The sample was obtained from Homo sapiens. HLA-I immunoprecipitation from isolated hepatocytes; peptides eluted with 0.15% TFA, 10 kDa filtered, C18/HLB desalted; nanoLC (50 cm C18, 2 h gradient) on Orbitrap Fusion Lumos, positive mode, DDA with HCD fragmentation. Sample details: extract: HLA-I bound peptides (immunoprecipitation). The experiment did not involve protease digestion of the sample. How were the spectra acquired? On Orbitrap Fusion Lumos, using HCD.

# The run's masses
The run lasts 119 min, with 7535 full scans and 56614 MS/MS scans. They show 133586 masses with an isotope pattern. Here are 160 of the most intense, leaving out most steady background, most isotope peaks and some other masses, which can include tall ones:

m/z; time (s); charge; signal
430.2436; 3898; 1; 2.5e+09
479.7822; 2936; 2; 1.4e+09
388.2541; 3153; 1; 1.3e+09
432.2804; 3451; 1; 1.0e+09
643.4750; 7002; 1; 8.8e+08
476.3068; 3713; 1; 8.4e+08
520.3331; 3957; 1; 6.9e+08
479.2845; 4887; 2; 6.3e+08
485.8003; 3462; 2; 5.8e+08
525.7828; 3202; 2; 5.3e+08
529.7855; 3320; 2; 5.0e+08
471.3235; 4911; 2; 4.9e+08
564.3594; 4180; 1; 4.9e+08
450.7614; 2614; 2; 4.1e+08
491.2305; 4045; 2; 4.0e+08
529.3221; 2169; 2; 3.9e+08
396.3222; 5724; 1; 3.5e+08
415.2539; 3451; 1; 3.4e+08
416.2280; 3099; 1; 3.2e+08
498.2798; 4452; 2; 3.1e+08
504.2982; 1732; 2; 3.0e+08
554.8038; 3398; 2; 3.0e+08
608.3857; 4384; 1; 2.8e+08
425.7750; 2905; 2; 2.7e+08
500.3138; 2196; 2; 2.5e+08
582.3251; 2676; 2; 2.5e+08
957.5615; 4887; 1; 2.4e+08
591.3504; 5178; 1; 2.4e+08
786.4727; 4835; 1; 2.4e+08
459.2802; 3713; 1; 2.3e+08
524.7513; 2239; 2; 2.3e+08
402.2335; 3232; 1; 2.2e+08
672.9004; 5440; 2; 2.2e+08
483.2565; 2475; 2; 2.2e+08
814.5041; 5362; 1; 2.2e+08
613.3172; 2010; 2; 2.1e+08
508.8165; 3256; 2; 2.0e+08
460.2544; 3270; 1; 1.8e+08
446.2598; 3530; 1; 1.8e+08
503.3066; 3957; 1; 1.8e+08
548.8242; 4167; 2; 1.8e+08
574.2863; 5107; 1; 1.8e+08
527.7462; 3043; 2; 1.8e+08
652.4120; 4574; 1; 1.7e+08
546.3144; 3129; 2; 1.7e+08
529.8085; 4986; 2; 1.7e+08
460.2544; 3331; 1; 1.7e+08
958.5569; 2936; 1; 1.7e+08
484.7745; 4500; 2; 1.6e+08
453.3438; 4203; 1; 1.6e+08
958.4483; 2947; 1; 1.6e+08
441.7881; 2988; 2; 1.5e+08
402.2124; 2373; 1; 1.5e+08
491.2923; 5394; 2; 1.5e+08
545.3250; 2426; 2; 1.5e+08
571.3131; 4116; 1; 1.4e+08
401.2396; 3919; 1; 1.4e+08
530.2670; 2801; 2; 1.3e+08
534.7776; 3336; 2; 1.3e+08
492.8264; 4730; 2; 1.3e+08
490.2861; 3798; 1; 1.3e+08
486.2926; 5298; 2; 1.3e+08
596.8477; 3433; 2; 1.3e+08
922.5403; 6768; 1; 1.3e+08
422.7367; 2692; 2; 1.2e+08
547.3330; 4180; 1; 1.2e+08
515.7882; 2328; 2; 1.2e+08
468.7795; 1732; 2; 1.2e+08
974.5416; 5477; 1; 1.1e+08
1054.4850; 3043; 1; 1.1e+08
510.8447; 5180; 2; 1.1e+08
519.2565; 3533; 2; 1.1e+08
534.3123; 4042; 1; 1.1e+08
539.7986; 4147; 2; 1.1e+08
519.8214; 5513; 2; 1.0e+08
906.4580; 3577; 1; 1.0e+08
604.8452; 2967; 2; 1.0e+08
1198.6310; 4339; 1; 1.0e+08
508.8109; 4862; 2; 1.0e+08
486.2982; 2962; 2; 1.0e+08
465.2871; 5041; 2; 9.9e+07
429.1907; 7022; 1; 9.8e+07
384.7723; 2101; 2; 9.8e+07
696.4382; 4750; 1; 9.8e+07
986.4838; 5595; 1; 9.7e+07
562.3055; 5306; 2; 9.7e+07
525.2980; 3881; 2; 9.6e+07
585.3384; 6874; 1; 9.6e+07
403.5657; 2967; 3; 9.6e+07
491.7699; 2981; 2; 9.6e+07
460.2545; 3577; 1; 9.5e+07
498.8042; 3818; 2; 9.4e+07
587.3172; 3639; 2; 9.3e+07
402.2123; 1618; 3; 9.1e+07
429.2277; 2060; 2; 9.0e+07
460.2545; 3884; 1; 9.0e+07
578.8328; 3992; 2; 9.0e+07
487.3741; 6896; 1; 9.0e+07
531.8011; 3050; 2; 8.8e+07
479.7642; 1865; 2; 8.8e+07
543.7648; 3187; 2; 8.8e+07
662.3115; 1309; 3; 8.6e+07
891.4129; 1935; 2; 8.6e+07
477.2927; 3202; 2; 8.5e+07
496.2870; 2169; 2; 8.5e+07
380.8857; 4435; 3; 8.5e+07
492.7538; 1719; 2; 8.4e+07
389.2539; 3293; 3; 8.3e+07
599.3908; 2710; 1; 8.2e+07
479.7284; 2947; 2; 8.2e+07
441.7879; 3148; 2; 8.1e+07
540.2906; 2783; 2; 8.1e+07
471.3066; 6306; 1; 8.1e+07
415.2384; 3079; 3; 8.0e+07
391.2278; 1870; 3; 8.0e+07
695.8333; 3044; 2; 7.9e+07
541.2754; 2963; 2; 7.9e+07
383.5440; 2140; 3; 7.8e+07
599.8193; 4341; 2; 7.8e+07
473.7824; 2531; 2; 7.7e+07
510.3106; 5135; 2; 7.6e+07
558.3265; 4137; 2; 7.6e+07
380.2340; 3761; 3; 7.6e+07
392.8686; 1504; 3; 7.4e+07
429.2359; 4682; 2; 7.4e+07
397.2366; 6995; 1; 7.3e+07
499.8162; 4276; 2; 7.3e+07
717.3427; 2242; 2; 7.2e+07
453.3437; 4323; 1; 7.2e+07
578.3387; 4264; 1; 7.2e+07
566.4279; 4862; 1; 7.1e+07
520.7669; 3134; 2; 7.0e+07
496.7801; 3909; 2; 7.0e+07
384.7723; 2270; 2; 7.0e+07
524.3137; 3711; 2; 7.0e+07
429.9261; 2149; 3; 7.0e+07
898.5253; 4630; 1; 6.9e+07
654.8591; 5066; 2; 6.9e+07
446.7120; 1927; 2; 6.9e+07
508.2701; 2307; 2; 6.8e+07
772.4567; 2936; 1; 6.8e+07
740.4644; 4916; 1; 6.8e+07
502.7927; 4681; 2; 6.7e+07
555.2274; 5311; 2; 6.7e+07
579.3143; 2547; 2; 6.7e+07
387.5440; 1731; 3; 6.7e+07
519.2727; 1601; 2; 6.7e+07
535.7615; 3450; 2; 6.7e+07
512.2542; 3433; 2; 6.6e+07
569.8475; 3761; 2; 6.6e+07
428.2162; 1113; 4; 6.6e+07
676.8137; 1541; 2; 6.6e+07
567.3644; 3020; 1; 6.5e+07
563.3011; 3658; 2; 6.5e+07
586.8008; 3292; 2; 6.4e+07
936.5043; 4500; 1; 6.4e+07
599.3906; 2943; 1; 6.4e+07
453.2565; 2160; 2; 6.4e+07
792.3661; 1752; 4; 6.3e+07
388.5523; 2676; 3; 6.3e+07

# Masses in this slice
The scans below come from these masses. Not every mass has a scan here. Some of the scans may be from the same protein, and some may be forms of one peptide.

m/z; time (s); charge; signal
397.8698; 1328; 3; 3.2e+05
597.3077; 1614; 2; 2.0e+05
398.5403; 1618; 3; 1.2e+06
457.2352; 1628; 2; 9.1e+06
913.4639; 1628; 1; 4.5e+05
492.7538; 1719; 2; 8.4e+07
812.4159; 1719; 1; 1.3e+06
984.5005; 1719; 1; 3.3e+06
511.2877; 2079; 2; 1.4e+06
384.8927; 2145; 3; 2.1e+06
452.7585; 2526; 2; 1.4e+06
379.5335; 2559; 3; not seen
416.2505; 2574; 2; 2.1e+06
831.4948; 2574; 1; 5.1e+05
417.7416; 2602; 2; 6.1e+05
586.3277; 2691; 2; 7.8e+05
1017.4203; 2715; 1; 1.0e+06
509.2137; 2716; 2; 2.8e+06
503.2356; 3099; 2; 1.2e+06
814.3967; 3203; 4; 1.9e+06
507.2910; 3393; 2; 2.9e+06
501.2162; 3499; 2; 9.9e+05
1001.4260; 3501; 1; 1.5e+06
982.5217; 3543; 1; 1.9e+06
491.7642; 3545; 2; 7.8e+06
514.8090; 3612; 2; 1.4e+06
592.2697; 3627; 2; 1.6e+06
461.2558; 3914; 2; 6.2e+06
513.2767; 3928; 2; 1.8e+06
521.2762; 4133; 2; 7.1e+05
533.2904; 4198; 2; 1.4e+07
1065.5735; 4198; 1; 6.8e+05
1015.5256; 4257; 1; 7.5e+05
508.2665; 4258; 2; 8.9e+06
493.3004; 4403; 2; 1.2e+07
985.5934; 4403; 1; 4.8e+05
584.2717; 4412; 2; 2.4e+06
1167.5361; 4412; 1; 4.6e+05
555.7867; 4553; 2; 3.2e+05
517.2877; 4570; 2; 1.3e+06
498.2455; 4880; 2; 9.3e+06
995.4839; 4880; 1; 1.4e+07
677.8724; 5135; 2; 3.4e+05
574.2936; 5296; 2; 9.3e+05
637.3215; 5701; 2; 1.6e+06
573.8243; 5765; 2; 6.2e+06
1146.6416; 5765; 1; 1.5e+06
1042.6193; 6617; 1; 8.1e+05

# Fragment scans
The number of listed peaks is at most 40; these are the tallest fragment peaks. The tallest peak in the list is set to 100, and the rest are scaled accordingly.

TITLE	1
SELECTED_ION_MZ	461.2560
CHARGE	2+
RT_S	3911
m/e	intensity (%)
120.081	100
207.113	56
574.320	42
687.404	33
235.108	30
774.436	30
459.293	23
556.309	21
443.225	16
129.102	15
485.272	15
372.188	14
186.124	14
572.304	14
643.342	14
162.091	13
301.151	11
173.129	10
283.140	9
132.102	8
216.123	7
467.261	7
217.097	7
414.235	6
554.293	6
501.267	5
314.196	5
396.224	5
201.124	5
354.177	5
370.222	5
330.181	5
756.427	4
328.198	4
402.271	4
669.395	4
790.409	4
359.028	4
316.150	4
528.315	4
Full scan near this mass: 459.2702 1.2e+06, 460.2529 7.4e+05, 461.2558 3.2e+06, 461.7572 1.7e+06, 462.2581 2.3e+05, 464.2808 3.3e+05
Call: FSLDGKAAL, 99%
Marked peaks: 120.081 = imm. F, 132.102 = y1, 173.129 = int. SL-CO, 186.124 = int. GK, 201.124 = int. SL, 207.113 = a2, 217.097 = b2-H2O, 235.108 = b2, 301.151 = int. DGK, 316.150 = int. SLD, 328.198 = int. GKAA, 330.181 = b3-H2O, 372.188 = int. DGKA, 402.271 = y4, 414.235 = int. LDGK, 459.293 = y5, 556.309 = y6-H2O, 574.320 = y6, 669.395 = y7-H2O, 687.404 = y7, 756.427 = y8-H2O, 774.436 = y8, 790.409 = b8

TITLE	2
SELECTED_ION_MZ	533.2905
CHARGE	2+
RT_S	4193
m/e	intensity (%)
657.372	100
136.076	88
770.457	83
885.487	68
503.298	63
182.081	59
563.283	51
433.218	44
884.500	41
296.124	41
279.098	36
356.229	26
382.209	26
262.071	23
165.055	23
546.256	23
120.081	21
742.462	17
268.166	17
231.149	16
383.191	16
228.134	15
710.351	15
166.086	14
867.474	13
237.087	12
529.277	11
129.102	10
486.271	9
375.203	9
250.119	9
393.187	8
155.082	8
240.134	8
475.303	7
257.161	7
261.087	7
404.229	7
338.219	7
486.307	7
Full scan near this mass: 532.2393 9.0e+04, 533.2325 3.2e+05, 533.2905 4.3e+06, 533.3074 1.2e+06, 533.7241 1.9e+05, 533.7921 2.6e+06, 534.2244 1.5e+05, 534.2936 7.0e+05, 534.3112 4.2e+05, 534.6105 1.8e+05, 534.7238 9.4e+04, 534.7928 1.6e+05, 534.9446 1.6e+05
Call: KQVFPGLNY, 99%
Marked peaks: 120.081 = imm. F, 136.076 = imm. Y, 155.082 = int. PG, 182.081 = y1, 228.134 = int. QV, 240.134 = b2-NH3, 257.161 = b2, 268.166 = int. PGL, 279.098 = y2-NH3, 296.124 = y2, 338.219 = b3-H2O, 356.229 = b3, 375.203 = int. QVF, 382.209 = int. PGLN, 475.303 = a4, 486.271 = b4-NH3, 503.298 = b4, 546.256 = y5-NH3, 563.283 = y5, 657.372 = b6, 710.351 = y6, 742.462 = a7, 770.457 = b7, 867.474 = b8-NH3, 884.500 = b8

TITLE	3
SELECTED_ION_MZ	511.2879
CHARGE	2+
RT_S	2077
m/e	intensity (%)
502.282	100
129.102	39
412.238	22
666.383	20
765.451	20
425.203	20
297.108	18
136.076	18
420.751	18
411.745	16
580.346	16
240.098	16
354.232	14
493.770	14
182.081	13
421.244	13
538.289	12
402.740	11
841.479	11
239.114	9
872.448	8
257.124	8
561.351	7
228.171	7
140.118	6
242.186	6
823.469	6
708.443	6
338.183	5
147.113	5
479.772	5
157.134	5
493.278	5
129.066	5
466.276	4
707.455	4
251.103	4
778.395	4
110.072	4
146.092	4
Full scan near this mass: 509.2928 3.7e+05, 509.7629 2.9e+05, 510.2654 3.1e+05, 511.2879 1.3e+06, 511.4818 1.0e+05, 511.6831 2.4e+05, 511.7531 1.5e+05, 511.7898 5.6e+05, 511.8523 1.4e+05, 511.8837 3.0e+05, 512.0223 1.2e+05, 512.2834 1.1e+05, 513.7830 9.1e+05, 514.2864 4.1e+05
Call: QQVKIKDY, 99%
Marked peaks: 136.076 = imm. Y, 182.081 = y1, 228.171 = int. VK, 239.114 = b2-H2O, 240.098 = b2-NH3, 242.186 = int. KI, 257.124 = b2, 297.108 = y2, 338.183 = b3-H2O, 354.232 = b6-H2O++, 411.745 = b7-H2O++, 412.238 = b7-NH3++, 420.751 = b7++, 425.203 = y3, 466.276 = b4-H2O, 502.282 = precursor-H2O++, 538.289 = y4, 580.346 = b5-NH3, 666.383 = y5, 707.455 = b6-H2O, 708.443 = b6-NH3, 765.451 = y6, 823.469 = b7-NH3

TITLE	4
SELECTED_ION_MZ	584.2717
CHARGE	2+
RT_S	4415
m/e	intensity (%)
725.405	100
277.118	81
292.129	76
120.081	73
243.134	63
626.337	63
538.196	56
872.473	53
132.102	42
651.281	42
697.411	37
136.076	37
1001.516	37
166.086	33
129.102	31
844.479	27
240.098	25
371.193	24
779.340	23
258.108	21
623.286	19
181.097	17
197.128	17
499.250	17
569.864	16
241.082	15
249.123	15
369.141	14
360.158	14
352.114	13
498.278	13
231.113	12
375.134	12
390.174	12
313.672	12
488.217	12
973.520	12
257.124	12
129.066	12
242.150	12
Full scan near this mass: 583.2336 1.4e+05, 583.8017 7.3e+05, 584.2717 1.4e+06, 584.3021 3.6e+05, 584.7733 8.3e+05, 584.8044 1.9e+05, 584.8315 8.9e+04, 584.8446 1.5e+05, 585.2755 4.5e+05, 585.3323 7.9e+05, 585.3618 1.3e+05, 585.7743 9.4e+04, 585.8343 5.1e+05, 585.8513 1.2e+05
Call: YQMDIQQEL, 99%
Marked peaks: 132.102 = y1, 136.076 = imm. Y, 243.134 = y2-H2O, 292.129 = b2, 360.158 = int. MDI, 371.193 = y3-H2O, 375.134 = int. QMD, 488.217 = int. QMDI, 499.250 = y4-H2O, 538.196 = b4, 623.286 = a5, 651.281 = b5, 779.340 = b6
Likely co-fragmented peptide: RQNVQVFEF/2 at m/z 583.80, with 166.086 = y1, 498.278 = b4, 626.337 = b5, 725.405 = b6, 872.473 = b7, 1001.516 = b8

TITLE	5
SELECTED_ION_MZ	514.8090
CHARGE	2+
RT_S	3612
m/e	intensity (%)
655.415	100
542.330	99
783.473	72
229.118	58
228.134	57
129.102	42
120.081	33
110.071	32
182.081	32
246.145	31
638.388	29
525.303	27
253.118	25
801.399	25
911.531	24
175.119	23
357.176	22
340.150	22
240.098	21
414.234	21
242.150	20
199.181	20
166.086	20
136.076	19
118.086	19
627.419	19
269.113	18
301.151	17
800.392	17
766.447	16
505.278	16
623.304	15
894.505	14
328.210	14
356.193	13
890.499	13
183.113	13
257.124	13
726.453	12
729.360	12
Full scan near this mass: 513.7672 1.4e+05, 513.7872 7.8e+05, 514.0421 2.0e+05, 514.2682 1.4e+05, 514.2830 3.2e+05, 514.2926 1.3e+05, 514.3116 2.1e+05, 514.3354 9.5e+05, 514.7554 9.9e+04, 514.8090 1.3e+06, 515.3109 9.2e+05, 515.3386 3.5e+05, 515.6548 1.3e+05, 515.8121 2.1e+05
Call: KLSNVLQQV, 99%
Marked peaks: 118.086 = y1, 228.134 = y2-H2O, 229.118 = y2-NH3, 242.150 = int. LQ, 246.145 = y2, 257.124 = int. QQ, 301.151 = int. SNV, 328.210 = b6++, 356.193 = y3-H2O, 357.176 = y3-NH3, 414.234 = int. LSNV, 525.303 = b5-NH3, 542.330 = b5, 627.419 = a6, 638.388 = b6-NH3, 655.415 = b6, 766.447 = b7-NH3, 783.473 = b7, 894.505 = b8-NH3, 911.531 = b8

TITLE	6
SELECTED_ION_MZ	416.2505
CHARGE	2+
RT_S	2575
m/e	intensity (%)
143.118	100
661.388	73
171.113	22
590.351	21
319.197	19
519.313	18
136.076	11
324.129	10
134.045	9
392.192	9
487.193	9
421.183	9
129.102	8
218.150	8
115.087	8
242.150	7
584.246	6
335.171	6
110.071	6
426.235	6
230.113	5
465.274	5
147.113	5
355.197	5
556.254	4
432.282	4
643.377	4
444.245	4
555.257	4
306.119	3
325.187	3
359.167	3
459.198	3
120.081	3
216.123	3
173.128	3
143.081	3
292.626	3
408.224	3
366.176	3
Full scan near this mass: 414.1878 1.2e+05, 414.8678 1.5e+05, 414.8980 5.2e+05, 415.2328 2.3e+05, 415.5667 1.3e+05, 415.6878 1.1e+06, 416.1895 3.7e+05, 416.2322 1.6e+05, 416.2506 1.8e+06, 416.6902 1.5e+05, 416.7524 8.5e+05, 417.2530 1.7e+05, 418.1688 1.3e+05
Call: GIAASITAK, 99%
Marked peaks: 115.087 = int. AA-CO, 129.102 = y1-H2O, 143.081 = int. AA, 143.118 = a2, 147.113 = y1, 171.113 = b2, 218.150 = y2, 230.113 = int. AAS, 242.150 = b3, 319.197 = y3, 432.282 = y4, 519.313 = y5, 590.351 = y6, 643.377 = y7-H2O, 661.388 = y7

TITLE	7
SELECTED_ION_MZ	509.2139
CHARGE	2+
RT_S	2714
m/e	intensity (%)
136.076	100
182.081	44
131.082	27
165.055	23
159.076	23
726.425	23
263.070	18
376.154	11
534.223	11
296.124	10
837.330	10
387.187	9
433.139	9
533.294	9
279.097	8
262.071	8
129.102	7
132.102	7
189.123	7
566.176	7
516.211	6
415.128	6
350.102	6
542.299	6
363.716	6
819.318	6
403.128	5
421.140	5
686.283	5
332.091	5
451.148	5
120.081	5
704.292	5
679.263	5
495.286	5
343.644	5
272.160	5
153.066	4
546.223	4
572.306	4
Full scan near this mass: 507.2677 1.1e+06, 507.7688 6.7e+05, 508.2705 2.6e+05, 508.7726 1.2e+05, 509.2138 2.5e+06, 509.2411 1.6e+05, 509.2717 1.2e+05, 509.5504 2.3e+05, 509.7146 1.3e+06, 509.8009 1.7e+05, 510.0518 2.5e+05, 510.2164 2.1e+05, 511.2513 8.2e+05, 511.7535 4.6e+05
Call: SAIDM(ox)STNY, 99%
Marked peaks: 131.082 = a2, 136.076 = imm. Y, 159.076 = b2, 182.081 = y1, 263.070 = int. DM(ox), 272.160 = b3, 279.097 = y2-NH3, 296.124 = y2, 332.091 = int. DM(ox)S-H2O, 350.102 = int. DM(ox)S, 376.154 = int. IDM(ox), 387.187 = b4, 451.148 = int. DM(ox)ST, 516.211 = b5-H2O, 534.223 = b5, 704.292 = b7-H2O, 819.318 = b8-NH3

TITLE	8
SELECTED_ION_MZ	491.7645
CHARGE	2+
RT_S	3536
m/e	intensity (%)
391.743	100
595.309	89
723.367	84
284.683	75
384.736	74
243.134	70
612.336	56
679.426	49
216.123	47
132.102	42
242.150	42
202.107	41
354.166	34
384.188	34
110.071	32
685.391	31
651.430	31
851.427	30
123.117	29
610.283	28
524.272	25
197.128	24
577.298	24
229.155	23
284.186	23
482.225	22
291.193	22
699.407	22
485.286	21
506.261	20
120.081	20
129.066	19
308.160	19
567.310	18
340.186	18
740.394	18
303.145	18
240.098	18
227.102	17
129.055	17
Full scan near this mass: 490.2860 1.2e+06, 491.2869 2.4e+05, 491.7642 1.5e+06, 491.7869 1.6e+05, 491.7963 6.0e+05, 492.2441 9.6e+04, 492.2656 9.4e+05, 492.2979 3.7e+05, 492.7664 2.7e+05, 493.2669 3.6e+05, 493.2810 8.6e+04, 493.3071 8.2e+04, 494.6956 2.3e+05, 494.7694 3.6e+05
Call: IPEPSAQQL, 98%
Marked peaks: 132.102 = y1, 242.150 = y2-H2O, 243.134 = y2-NH3, 340.186 = b3, 384.188 = int. PSAQ, 482.225 = int. PEPSA, 506.261 = b5-H2O, 524.272 = b5, 567.310 = a6, 577.298 = b6-H2O, 595.309 = b6, 610.283 = int. PEPSAQ, 723.367 = b7, 851.427 = b8

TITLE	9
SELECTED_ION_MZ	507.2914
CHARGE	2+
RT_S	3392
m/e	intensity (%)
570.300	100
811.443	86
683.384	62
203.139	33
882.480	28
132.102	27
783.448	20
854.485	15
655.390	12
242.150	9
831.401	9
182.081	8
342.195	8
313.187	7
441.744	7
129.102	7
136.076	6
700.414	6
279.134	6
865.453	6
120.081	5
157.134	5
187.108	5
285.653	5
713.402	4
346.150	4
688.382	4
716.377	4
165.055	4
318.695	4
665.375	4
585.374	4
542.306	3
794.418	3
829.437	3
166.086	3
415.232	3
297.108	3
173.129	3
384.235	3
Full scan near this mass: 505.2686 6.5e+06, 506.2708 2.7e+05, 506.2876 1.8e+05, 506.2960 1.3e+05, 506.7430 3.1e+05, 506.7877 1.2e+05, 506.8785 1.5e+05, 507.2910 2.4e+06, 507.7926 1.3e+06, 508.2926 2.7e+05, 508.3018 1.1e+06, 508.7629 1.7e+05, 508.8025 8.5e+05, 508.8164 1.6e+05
Call: RLNGEIQAL, 99%
Marked peaks: 132.102 = y1, 203.139 = y2, 242.150 = int. IQ, 285.653 = b5++, 313.187 = y3-H2O, 342.195 = b6++, 384.235 = b3, 441.744 = b8++, 542.306 = a5, 570.300 = b5, 655.390 = a6, 665.375 = b6-H2O, 683.384 = b6, 783.448 = a7, 794.418 = b7-NH3, 811.443 = b7, 854.485 = a8, 865.453 = b8-NH3, 882.480 = b8

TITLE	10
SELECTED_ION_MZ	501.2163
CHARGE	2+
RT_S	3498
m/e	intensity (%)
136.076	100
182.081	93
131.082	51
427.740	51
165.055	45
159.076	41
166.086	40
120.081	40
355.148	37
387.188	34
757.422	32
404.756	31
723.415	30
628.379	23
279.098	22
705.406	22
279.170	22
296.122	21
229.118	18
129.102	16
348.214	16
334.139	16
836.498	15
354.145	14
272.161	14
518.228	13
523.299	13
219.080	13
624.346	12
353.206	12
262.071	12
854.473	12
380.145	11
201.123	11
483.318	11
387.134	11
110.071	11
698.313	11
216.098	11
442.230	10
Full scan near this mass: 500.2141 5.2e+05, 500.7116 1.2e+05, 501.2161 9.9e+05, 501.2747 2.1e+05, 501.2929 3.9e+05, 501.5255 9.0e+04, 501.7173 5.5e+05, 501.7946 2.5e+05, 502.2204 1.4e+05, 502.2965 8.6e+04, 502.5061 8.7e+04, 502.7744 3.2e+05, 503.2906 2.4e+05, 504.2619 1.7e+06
Compared with scan 7, this peptide measures about 16.00 Da lighter. Recurring here: scan 7's b2, b3, b4, y1 and y2. Moved by the same mass: that scan's b5 to 518.228.
Call: SAIDMSTNY, 99%
Marked peaks: 131.082 = a2, 136.076 = imm. Y, 159.076 = b2, 182.081 = y1, 272.161 = b3, 279.098 = y2-NH3, 296.122 = y2, 380.145 = y3-NH3, 387.188 = b4, 518.228 = b5

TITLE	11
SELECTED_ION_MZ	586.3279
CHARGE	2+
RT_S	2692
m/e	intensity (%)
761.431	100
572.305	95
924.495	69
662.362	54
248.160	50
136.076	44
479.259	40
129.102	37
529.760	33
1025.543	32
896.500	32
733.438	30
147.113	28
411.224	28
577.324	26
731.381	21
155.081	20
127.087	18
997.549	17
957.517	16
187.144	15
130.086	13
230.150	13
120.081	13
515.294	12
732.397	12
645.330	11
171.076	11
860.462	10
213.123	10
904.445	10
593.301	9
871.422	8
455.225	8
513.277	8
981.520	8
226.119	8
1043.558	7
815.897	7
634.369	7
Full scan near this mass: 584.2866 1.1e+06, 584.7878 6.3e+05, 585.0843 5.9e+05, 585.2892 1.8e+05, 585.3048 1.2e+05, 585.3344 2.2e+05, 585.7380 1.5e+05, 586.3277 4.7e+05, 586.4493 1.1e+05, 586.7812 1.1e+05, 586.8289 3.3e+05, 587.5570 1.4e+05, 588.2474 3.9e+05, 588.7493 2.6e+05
Call: RVSTAFVYTK, 99%
Marked peaks: 120.081 = imm. F, 129.102 = y1-H2O, 130.086 = y1-NH3, 136.076 = imm. Y, 147.113 = y1, 230.150 = y2-H2O, 248.160 = y2, 411.224 = y3, 513.277 = b9++, 515.294 = b5, 577.324 = precursor-H2O++, 634.369 = a6, 645.330 = b6-NH3, 662.362 = b6, 733.438 = a7, 761.431 = b7, 896.500 = a8, 924.495 = b8, 997.549 = a9, 1025.543 = b9

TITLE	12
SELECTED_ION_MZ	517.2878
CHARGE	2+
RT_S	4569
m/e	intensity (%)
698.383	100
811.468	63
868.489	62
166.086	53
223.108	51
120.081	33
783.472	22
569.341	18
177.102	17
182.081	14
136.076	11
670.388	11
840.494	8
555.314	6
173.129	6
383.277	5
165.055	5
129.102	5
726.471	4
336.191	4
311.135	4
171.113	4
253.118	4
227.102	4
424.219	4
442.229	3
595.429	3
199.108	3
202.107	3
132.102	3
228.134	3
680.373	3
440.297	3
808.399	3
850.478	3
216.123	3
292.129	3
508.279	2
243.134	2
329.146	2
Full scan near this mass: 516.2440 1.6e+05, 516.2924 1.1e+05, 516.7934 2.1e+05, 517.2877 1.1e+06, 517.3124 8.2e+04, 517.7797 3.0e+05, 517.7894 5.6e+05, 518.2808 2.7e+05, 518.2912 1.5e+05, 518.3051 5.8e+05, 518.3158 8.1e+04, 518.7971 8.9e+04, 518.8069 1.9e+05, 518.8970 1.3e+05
Call: RILGEELGF, 99%
Marked peaks: 120.081 = imm. F, 166.086 = y1, 171.113 = int. LG, 223.108 = y2, 243.134 = int. EL, 336.191 = y3, 383.277 = b3, 440.297 = b4, 508.279 = precursor-H2O++, 569.341 = b5, 670.388 = a6, 680.373 = b6-H2O, 698.383 = b6, 783.472 = a7, 811.468 = b7, 840.494 = a8, 850.478 = b8-H2O, 868.489 = b8

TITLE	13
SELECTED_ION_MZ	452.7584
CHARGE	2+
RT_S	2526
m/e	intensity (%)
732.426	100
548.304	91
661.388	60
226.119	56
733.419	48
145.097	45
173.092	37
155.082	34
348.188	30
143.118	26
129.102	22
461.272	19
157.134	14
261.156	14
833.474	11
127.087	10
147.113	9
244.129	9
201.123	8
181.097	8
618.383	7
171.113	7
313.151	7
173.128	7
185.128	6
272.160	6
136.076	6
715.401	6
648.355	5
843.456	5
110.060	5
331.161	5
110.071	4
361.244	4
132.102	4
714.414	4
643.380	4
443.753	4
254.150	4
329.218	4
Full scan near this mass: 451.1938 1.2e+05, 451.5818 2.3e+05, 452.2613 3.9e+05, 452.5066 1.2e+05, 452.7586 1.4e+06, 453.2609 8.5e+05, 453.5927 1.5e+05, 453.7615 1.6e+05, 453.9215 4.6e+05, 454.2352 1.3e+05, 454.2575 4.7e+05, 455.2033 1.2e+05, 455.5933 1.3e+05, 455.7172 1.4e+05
Call: ATALSLSNK, 99%
Marked peaks: 129.102 = y1-H2O, 145.097 = a2, 147.113 = y1, 155.082 = b2-H2O, 157.134 = int. AL-CO, 173.092 = b2, 173.128 = int. LS-CO, 185.128 = int. AL, 201.123 = int. LS, 226.119 = b3-H2O, 244.129 = b3, 254.150 = int. ALS-H2O, 261.156 = y2, 272.160 = int. ALS, 331.161 = y3-NH3, 348.188 = y3, 443.753 = precursor-H2O++, 461.272 = y4, 548.304 = y5, 643.380 = y6-H2O, 661.388 = y6, 714.414 = y7-H2O, 715.401 = y7-NH3, 732.426 = y7, 833.474 = y8

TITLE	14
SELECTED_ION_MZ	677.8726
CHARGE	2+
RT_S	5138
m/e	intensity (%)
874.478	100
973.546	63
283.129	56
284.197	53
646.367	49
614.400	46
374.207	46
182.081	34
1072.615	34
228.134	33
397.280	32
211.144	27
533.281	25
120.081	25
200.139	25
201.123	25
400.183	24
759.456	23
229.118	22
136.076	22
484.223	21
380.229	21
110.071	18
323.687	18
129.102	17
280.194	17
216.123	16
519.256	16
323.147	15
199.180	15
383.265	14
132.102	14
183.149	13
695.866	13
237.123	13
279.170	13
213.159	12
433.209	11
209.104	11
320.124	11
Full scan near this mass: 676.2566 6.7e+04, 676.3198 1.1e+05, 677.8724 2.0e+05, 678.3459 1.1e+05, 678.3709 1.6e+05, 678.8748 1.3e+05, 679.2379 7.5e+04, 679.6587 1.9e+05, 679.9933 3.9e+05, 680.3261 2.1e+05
Call: HANPLLIDVVTY, 99%
Marked peaks: 110.071 = imm. H, 136.076 = imm. Y, 182.081 = y1, 183.149 = int. PL-CO, 201.123 = int. VT, 209.104 = b2, 211.144 = int. PL, 229.118 = int. ID, 283.129 = y2, 323.147 = b3, 323.687 = b6++, 380.229 = b7++, 533.281 = b5, 646.367 = b6, 759.456 = b7, 874.478 = b8, 973.546 = b9, 1072.615 = b10

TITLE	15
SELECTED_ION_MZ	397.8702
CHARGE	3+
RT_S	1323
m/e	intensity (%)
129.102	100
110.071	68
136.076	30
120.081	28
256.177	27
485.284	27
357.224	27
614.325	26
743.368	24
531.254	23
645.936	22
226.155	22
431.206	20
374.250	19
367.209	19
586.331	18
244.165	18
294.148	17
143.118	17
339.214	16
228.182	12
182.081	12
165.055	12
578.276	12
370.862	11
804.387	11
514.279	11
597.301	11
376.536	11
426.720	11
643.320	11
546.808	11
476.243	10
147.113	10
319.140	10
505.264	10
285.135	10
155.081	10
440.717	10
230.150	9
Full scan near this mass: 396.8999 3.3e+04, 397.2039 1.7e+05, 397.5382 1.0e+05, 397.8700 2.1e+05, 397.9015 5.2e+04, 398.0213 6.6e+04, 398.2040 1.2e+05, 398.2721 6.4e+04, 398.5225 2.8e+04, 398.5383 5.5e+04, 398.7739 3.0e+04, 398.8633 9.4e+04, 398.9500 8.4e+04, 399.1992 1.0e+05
Call: RVTQEFHM(ox)K, 99%
Marked peaks: 110.071 = imm. H, 120.081 = b2-NH3++, 129.102 = y1-H2O, 147.113 = y1, 228.182 = a2, 230.150 = y2-CH4SO, 256.177 = b2, 294.148 = y2, 339.214 = b3-H2O, 357.224 = b3, 367.209 = y3-CH4SO, 376.536 = precursor-CH4SO+++, 431.206 = y3, 485.284 = b4, 514.279 = y4-CH4SO, 578.276 = y4, 586.331 = a5, 597.301 = b5-NH3, 614.325 = b5, 643.320 = y5-CH4SO

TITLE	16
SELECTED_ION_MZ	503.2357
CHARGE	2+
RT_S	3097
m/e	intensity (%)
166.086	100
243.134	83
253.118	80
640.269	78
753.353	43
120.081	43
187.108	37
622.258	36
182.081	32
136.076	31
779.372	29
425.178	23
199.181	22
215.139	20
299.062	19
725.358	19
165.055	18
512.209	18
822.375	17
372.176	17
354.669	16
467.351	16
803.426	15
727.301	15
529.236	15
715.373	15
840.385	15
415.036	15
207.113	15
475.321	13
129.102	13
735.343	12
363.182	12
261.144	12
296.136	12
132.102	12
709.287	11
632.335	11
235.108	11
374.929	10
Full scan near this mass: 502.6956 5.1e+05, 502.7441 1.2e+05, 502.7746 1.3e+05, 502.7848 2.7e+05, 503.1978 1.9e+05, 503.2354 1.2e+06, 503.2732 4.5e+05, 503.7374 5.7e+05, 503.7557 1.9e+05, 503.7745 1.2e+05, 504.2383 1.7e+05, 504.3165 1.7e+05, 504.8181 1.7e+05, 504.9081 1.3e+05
Call: GTHESQISF, 99%
Marked peaks: 120.081 = imm. F, 166.086 = y1, 235.108 = y2-H2O, 253.118 = y2, 296.136 = b3, 425.178 = b4, 512.209 = b5, 622.258 = b6-H2O, 640.269 = b6, 725.358 = a7, 735.343 = b7-H2O, 753.353 = b7, 822.375 = b8-H2O, 840.385 = b8

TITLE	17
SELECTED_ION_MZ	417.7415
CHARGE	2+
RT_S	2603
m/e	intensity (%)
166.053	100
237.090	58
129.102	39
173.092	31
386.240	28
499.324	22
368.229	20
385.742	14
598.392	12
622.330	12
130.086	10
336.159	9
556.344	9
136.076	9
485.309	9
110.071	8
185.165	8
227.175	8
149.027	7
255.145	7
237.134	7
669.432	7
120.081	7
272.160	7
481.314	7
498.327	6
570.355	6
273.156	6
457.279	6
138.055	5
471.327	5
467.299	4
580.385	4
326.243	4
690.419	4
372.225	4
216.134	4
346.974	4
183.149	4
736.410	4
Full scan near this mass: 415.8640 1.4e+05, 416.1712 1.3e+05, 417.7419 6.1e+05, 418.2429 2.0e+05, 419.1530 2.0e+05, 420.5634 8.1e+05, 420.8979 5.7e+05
Call: GSKLIVAM(ox), 99%
Marked peaks: 166.053 = y1, 173.092 = y2-CH4SO, 216.134 = int. SK, 227.175 = int. LI, 237.090 = y2, 255.145 = b3-H2O, 272.160 = y3-CH4SO, 273.156 = b3, 326.243 = int. LIV, 336.159 = y3, 368.229 = b4-H2O, 385.742 = precursor-CH4SO++, 386.240 = b4, 471.327 = a5, 481.314 = b5-H2O, 498.327 = y5-CH4SO, 499.324 = b5, 580.385 = b6-H2O, 598.392 = b6, 669.432 = b7, 690.419 = y6

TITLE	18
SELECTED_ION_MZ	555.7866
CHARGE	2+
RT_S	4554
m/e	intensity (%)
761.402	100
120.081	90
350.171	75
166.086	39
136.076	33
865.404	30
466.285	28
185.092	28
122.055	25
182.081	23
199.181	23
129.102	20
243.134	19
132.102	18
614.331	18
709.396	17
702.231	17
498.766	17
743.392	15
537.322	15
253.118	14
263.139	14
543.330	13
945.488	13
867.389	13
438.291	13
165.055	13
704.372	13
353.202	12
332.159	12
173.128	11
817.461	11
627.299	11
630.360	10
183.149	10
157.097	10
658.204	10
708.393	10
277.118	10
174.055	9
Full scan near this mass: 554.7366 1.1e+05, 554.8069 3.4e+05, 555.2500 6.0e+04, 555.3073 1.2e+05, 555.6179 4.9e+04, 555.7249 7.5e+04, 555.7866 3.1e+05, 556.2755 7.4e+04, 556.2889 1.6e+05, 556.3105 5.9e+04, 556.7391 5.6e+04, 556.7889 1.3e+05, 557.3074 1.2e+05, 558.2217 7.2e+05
Call: FPKAVSMPSF, 99%
Marked peaks: 120.081 = imm. F, 157.097 = int. PS-CO, 166.086 = y1, 185.092 = int. PS, 253.118 = y2, 332.159 = y3-H2O, 350.171 = y3, 543.330 = b5, 614.331 = int. PKAVSM, 630.360 = b6, 743.392 = b7-H2O, 761.402 = b7, 945.488 = b9

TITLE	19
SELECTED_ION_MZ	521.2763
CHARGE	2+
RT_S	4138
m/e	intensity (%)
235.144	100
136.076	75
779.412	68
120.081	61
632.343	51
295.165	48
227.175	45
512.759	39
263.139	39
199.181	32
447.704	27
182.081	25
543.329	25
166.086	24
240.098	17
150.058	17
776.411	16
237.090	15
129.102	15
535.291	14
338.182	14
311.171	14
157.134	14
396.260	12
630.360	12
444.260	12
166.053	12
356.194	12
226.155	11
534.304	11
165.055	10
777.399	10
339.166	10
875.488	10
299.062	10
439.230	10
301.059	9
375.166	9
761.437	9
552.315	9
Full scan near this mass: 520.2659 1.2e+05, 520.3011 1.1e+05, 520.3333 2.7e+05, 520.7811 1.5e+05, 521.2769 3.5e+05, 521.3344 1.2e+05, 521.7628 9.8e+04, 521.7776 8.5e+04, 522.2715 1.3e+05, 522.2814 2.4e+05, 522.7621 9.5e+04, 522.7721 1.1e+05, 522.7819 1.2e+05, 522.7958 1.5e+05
Call: YVFPKAVSM, 99%
Marked peaks: 120.081 = imm. F, 136.076 = imm. Y, 150.058 = y1, 226.155 = int. PK, 235.144 = a2, 237.090 = y2, 263.139 = b2, 396.260 = int. PKAV, 444.260 = int. FPKA, 512.759 = precursor-NH3++, 535.291 = y5, 632.343 = y6, 779.412 = y7

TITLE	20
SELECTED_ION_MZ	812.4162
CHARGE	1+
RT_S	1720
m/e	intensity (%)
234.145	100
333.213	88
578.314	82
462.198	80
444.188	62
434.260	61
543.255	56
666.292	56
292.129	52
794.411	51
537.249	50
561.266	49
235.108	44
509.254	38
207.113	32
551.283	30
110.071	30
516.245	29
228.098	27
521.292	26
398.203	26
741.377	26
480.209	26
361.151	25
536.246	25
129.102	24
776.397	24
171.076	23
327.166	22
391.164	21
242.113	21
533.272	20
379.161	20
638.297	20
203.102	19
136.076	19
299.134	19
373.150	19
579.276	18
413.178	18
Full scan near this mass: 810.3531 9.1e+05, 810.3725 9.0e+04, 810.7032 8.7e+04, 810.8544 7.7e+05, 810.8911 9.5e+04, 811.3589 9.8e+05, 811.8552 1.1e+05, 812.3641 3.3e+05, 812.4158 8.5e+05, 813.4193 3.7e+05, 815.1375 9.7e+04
Call: AYGSTVSK, 99%
Marked peaks: 129.102 = y1-H2O, 136.076 = imm. Y, 207.113 = a2, 234.145 = y2, 235.108 = b2, 292.129 = b3, 333.213 = y3, 361.151 = b4-H2O, 379.161 = b4, 434.260 = y4, 462.198 = b5-H2O, 480.209 = b5, 521.292 = y5, 551.283 = a6, 561.266 = b6-H2O, 578.314 = y6, 579.276 = b6, 741.377 = y7, 794.411 = precursor-H2O

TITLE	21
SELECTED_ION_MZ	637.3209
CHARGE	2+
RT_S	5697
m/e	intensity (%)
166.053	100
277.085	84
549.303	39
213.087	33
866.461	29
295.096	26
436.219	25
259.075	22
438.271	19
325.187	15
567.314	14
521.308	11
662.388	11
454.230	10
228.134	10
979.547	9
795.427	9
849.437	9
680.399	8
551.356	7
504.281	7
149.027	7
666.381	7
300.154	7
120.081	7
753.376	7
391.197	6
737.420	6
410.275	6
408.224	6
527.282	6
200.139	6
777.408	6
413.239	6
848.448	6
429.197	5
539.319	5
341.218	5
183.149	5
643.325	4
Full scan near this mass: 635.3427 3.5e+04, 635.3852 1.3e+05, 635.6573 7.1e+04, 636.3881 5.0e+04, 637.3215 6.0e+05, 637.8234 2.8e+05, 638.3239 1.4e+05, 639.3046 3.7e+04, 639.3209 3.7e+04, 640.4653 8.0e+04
Call: EPINIIDALEM(ox), 99%
Marked peaks: 166.053 = y1, 200.139 = int. IN-CO, 228.134 = int. IN, 277.085 = y2-H2O, 295.096 = y2, 300.154 = int. IDA, 325.187 = int. PIN, 341.218 = int. INI, 413.239 = int. IIDA, 429.197 = int. DALE, 436.219 = b4-H2O, 438.271 = int. PINI, 454.230 = b4, 539.319 = a5, 549.303 = b5-H2O, 551.356 = int. PINII, 567.314 = b5, 643.325 = y6-CH4SO, 662.388 = b6-H2O, 666.381 = int. PINIID, 680.399 = b6, 777.408 = b7-H2O, 795.427 = b7, 848.448 = b8-H2O, 849.437 = b8-NH3, 866.461 = b8, 979.547 = b9

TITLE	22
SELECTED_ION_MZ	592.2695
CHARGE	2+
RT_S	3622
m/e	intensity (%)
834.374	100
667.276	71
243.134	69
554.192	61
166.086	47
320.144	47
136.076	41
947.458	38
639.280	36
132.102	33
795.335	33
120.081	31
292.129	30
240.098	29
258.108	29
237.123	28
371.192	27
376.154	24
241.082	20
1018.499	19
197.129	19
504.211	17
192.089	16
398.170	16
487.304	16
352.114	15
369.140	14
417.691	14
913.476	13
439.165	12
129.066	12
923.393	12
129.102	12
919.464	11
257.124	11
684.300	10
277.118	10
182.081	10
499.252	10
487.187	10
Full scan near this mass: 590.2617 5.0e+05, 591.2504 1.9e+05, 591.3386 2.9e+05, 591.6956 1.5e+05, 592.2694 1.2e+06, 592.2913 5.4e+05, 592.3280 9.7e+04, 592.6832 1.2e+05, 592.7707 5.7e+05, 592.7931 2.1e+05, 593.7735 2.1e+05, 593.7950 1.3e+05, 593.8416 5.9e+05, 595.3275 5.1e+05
Relative to scan 4, the neutral mass is about 16.00 Da heavier. Recurring here: scan 4's b2 and y1. Shifted by that mass: that scan's b4 to 554.192, b5 to 667.276, b6 to 795.335.
Call: YQM(ox)DIQQEL, 99%
Marked peaks: 132.102 = y1, 136.076 = imm. Y, 243.134 = y2-H2O, 292.129 = b2, 371.192 = y3-H2O, 376.154 = int. M(ox)DI, 439.165 = b3, 499.252 = y4-H2O, 504.211 = int. QM(ox)DI, 554.192 = b4, 639.280 = a5, 667.276 = b5, 795.335 = b6, 923.393 = b7

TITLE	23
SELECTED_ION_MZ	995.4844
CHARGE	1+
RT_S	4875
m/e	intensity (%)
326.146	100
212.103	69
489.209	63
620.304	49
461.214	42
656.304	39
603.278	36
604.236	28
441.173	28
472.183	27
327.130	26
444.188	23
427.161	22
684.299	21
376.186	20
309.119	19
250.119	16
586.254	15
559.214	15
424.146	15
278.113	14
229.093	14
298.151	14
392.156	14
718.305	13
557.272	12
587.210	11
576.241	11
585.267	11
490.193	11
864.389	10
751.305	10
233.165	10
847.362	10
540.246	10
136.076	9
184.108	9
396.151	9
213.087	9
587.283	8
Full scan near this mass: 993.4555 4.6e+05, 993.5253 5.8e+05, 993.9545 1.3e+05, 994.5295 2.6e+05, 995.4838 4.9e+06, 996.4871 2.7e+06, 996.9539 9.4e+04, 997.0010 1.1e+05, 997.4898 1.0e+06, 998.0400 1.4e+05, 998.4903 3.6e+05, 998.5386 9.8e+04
Call: IFDPNNYL, 90%
Marked peaks: 136.076 = imm. Y, 233.165 = a2, 326.146 = int. PNN, 327.130 = int. DPN, 376.186 = b3, 392.156 = int. NNY, 441.173 = int. DPNN, 489.209 = int. PNNY, 587.283 = b5, 603.278 = y5-NH3, 620.304 = y5, 684.299 = b6-NH3, 718.305 = y6-NH3, 847.362 = b7-NH3, 864.389 = b7

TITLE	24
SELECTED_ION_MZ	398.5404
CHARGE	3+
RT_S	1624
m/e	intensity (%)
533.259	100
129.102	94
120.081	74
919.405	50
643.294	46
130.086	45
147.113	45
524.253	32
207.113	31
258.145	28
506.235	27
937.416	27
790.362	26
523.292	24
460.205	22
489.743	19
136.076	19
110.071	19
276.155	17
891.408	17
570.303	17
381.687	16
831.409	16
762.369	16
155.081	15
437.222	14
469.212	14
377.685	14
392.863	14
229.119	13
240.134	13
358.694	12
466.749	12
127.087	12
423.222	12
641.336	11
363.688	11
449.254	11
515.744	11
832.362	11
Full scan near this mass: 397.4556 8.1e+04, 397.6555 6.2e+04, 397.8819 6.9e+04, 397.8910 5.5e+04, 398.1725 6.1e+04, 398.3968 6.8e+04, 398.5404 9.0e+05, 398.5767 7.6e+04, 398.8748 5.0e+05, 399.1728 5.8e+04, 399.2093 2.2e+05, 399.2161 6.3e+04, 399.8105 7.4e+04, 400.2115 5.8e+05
Call: KSFDRHFEK, 99%
Marked peaks: 110.071 = imm. H, 120.081 = imm. F, 129.102 = y1-H2O, 130.086 = y1-NH3, 147.113 = y1, 258.145 = y2-H2O, 276.155 = y2, 358.694 = y5++, 377.685 = b6-NH3++, 392.863 = precursor-NH3+++, 423.222 = y3, 489.743 = y7++, 506.235 = int. SFDR, 515.744 = b8-NH3++, 524.253 = b8++, 533.259 = y8++, 831.409 = y6

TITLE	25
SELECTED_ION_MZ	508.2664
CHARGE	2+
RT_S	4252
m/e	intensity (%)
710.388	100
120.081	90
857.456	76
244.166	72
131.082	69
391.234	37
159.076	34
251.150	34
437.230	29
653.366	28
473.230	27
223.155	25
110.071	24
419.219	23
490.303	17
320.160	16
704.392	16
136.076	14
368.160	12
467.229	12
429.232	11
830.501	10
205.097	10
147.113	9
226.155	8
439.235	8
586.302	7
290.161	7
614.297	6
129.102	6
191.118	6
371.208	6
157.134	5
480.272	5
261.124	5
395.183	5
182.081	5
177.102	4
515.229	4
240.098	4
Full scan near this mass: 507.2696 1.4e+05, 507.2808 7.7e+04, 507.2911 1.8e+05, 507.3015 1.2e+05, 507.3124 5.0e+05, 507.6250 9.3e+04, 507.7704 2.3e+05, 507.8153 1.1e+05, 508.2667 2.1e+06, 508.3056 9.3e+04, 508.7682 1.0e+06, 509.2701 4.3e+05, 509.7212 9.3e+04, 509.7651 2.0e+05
Call: SAFGYVFPK, 99%
Marked peaks: 120.081 = imm. F, 129.102 = y1-H2O, 131.082 = a2, 136.076 = imm. Y, 147.113 = y1, 159.076 = b2, 177.102 = int. FG-CO, 205.097 = int. FG, 226.155 = y2-H2O, 244.166 = y2, 320.160 = int. GYV, 368.160 = int. FGY, 391.234 = y3, 429.232 = y7++, 467.229 = int. FGYV, 490.303 = y4, 653.366 = y5, 710.388 = y6, 857.456 = y7

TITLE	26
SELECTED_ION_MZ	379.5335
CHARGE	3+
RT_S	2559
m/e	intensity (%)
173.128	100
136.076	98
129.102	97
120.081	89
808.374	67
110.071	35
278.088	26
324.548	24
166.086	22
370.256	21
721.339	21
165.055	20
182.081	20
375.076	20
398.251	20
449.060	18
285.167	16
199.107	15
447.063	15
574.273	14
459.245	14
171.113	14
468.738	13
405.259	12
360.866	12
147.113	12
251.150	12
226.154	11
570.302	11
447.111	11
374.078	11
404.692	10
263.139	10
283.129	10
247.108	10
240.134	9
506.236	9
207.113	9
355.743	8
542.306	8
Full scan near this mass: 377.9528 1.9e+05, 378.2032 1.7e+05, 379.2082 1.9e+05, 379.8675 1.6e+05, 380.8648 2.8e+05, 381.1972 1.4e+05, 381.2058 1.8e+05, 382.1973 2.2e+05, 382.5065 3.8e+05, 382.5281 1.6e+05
Call: SIKSFDRHF, 99%
Marked peaks: 110.071 = imm. H, 120.081 = imm. F, 166.086 = y1, 173.128 = a2, 404.692 = y6++, 459.245 = y3, 468.738 = y7++, 506.236 = int. SFDR, 574.273 = y4, 721.339 = y5, 808.374 = y6

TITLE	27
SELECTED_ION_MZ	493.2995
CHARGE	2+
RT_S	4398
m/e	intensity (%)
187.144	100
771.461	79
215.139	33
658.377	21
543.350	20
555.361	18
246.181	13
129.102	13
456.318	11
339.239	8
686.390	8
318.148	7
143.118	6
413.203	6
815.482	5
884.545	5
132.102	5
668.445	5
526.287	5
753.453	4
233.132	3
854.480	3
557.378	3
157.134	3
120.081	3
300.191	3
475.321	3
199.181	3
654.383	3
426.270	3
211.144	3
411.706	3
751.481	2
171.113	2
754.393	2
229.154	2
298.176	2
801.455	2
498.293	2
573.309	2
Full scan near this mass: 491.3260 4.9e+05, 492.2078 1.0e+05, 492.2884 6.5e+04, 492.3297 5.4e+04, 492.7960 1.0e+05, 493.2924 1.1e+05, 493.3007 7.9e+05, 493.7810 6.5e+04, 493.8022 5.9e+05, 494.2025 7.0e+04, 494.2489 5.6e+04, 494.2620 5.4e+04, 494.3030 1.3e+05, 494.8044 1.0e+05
Call: TLLDSPIKV, 99%
Marked peaks: 187.144 = a2, 211.144 = int. PI, 215.139 = b2, 229.154 = y2-NH3, 246.181 = y2, 298.176 = int. SPI, 339.239 = int. PIK, 413.203 = int. LDSP, 426.270 = int. SPIK, 456.318 = y4, 543.350 = y5, 658.377 = y6, 753.453 = y7-H2O, 771.461 = y7, 884.545 = y8
Likely co-fragmented peptide: ALMKEIPAL/2 at m/z 493.29, with 132.102 = y1, 300.191 = y3, 573.309 = b5, 686.390 = b6, 801.455 = y7, 854.480 = b8

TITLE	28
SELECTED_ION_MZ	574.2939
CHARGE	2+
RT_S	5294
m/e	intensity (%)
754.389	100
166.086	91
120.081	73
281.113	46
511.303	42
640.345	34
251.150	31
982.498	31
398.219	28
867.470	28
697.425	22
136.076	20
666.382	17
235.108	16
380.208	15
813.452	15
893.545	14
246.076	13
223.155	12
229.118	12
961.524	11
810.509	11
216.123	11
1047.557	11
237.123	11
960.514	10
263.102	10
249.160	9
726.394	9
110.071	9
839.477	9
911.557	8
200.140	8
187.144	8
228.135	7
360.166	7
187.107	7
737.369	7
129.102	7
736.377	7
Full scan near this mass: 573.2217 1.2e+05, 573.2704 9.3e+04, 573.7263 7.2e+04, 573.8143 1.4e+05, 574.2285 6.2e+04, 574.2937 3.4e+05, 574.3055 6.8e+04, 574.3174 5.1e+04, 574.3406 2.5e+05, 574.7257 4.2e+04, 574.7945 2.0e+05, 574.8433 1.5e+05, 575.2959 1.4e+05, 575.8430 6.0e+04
Call: HLFIENIDF, 99%
Marked peaks: 110.071 = imm. H, 120.081 = imm. F, 166.086 = y1, 200.140 = int. NI-CO, 223.155 = a2, 228.135 = int. NI, 229.118 = int. ID, 251.150 = b2, 263.102 = y2-H2O, 281.113 = y2, 380.208 = b3-H2O, 398.219 = b3, 511.303 = b4, 640.345 = b5, 726.394 = a6, 736.377 = b6-H2O, 737.369 = b6-NH3, 754.389 = b6, 839.477 = a7, 867.470 = b7, 982.498 = b8

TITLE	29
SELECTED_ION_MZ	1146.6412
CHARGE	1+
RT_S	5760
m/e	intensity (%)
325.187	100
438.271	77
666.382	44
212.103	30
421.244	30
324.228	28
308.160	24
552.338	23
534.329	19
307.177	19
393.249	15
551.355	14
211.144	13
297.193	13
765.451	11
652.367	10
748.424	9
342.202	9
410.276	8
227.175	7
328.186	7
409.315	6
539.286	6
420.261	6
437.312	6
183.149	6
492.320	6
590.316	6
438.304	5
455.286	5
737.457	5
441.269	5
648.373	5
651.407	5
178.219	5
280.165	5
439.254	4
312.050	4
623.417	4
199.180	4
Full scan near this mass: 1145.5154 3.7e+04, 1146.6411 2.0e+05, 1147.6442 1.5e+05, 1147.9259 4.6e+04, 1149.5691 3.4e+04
Compared with scan 14, this peptide measures about 208.10 Da lighter. Shifted by that mass: that scan's b5 to 325.187 (b3 here), b6 to 438.271 (b4 here), b7 to 551.355 (b5 here), b8 to 666.382 (b6 here), b9 to 765.451 (b7 here).
Call: NPLLIDVVTY, 99%
Marked peaks: 183.149 = int. PL-CO, 199.180 = int. LL-CO, 211.144 = int. PL, 212.103 = b2, 227.175 = int. LL, 297.193 = a3, 324.228 = int. PLL, 325.187 = b3, 328.186 = int. IDV, 342.202 = int. LID, 410.276 = a4, 437.312 = int. PLLI, 438.271 = b4, 441.269 = int. LIDV, 455.286 = int. LLID, 534.329 = b5-NH3, 551.355 = b5, 552.338 = int. PLLID, 648.373 = b6-H2O, 651.407 = int. PLLIDV, 666.382 = b6, 737.457 = a7, 748.424 = b7-NH3, 765.451 = b7

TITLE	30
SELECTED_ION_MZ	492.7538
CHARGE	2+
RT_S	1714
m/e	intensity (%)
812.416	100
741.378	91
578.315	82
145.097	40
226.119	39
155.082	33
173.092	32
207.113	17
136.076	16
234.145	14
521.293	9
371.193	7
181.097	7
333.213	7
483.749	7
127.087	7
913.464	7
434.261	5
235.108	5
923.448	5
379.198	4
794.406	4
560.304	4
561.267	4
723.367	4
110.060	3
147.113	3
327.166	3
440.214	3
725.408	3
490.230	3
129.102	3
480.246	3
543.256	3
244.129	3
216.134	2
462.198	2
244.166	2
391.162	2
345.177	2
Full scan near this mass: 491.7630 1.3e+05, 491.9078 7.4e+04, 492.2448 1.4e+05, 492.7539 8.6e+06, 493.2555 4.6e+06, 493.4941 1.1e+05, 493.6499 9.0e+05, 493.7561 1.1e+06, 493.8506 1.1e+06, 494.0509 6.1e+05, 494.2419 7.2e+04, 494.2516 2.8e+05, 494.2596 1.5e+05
Compared with scan 20, the neutral mass is about 172.08 Da heavier. Shared peaks include scan 20's y2, y3, y4, y5, y6 and y7.
Call: ATAYGSTVSK, 99%
Marked peaks: 129.102 = y1-H2O, 136.076 = imm. Y, 145.097 = a2, 147.113 = y1, 155.082 = b2-H2O, 173.092 = b2, 207.113 = int. AY-CO, 216.134 = a3, 226.119 = b3-H2O, 234.145 = y2, 235.108 = int. AY, 244.129 = b3, 333.213 = y3, 345.177 = int. GSTV, 371.193 = y7++, 434.261 = y4, 483.749 = precursor-H2O++, 521.293 = y5, 560.304 = y6-H2O, 578.315 = y6, 723.367 = y7-H2O, 741.378 = y7, 794.406 = y8-H2O, 812.416 = y8, 913.464 = y9

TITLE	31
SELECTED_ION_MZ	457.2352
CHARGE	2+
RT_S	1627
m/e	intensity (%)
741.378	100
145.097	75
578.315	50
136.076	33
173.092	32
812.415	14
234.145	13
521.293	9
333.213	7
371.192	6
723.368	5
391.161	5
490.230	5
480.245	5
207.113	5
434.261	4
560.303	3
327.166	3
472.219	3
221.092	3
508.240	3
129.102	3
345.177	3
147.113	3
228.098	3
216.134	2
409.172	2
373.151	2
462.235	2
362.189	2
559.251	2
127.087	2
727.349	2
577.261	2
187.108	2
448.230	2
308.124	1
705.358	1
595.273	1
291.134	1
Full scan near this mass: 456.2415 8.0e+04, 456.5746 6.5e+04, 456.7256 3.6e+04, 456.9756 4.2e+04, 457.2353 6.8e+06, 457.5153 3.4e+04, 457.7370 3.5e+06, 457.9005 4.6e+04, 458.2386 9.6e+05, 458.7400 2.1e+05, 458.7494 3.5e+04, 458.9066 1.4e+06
Against scan 30, the neutral mass is about 71.04 Da lighter. Recurring here: scan 30's y2, y3, y4, y5, y6, y7, y7++ and y8. Moved by the same mass: scan 30's b3 to 173.092 (b2 here).
Call: TAYGSTVSK, 99%
Marked peaks: 129.102 = y1-H2O, 136.076 = imm. Y, 145.097 = a2, 147.113 = y1, 173.092 = b2, 187.108 = int. VS, 216.134 = y2-H2O, 221.092 = int. YG, 234.145 = y2, 308.124 = int. YGS, 333.213 = y3, 345.177 = int. GSTV, 362.189 = y7-H2O++, 371.192 = y7++, 409.172 = int. YGST, 434.261 = y4, 448.230 = precursor-H2O++, 521.293 = y5, 560.303 = y6-H2O, 578.315 = y6, 723.368 = y7-H2O, 741.378 = y7, 812.415 = y8

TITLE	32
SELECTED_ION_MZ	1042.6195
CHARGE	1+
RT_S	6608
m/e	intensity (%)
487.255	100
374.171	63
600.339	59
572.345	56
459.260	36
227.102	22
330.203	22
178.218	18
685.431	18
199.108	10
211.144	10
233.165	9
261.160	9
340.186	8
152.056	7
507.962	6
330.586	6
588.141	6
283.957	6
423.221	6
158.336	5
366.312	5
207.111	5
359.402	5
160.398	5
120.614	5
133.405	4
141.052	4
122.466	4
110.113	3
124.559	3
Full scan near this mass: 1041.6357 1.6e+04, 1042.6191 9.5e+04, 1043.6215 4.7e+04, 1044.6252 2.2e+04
Call: IPEFIIPTL, 98%
Marked peaks: 199.108 = int. PT, 211.144 = b2, 227.102 = int. PE, 233.165 = int. FI-CO, 261.160 = int. FI, 330.203 = y3, 340.186 = b3, 374.171 = int. PEF, 459.260 = a4, 487.255 = b4, 572.345 = a5, 600.339 = b5, 685.431 = y6-H2O

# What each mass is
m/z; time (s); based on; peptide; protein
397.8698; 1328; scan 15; RVTQEFHM(ox)K; APOB
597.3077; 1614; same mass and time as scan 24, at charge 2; KSFDRHFEK; APOB
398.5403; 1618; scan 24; KSFDRHFEK; APOB
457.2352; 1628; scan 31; TAYGSTVSK; APOB
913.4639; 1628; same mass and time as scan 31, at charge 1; TAYGSTVSK; APOB
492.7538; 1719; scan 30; ATAYGSTVSK; APOB
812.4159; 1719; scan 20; AYGSTVSK; APOB
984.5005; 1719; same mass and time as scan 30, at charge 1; ATAYGSTVSK; APOB
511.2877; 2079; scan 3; QQVKIKDY; APOB
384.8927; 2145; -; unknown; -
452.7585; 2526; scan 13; ATALSLSNK; APOB
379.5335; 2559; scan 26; SIKSFDRHF; APOB
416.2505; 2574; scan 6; GIAASITAK; APOB
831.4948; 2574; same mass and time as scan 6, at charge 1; GIAASITAK; APOB
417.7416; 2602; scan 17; GSKLIVAM(ox); APOB
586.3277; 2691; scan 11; RVSTAFVYTK; APOB
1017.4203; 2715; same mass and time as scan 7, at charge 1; SAIDM(ox)STNY; APOB
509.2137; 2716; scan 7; SAIDM(ox)STNY; APOB
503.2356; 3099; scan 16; GTHESQISF; APOB
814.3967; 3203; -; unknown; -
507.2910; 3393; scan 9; RLNGEIQAL; APOB
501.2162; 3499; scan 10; SAIDMSTNY; APOB
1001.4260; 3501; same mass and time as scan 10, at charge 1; SAIDMSTNY; APOB
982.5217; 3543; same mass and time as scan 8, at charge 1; IPEPSAQQL; APOB
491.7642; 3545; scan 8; IPEPSAQQL; APOB
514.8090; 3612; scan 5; KLSNVLQQV; APOB
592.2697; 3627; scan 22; YQM(ox)DIQQEL; APOB
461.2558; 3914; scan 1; FSLDGKAAL; APOB
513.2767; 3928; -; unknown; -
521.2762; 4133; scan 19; YVFPKAVSM; APOB
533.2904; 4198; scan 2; KQVFPGLNY; APOB
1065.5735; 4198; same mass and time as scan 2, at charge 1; KQVFPGLNY; APOB
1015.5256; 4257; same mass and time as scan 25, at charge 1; SAFGYVFPK; APOB
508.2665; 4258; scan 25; SAFGYVFPK; APOB
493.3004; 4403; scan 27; TLLDSPIKV; APOB
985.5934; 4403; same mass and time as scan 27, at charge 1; TLLDSPIKV; APOB
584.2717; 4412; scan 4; YQMDIQQEL; APOB
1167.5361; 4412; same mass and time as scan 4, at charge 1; YQMDIQQEL; APOB
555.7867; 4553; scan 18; FPKAVSMPSF; APOB
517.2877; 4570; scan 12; RILGEELGF; APOB
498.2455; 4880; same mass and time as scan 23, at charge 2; IFDPNNYL; APOB
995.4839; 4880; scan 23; IFDPNNYL; APOB
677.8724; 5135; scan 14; HANPLLIDVVTY; APOB
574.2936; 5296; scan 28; HLFIENIDF; APOB
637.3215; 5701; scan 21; EPINIIDALEM(ox); APOB
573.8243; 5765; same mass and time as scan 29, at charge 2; NPLLIDVVTY; APOB
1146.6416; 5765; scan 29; NPLLIDVVTY; APOB
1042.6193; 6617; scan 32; IPEFIIPTL; APOB

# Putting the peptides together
- Scans 1, 2, 3, 4, 5, 6, 7, 8, 9, 10, 11, 12, 13, 14, 15, 16, 17, 18, 19, 20, 21, 22, 23, 24, 25, 26, 27, 28, 29, 30, 31 and 32: 30 peptides of Apolipoprotein B-100 (APOB, P04114). These scans cover residues 402-413, 418-426, 660-667, 778-786, 967-975, 1154-1163, 1227-1234, 1697-1705, 1877-1885, 2018-2026, 2032-2042, 2230-2238, 2376-2389, 2449-2457, 2524-2532, 2718-2726, 2788-2796, 2940-2948, 3200-3210, 3268-3283, 3396-3404, 3703-3712 and 4177-4185 of its 4563 residues.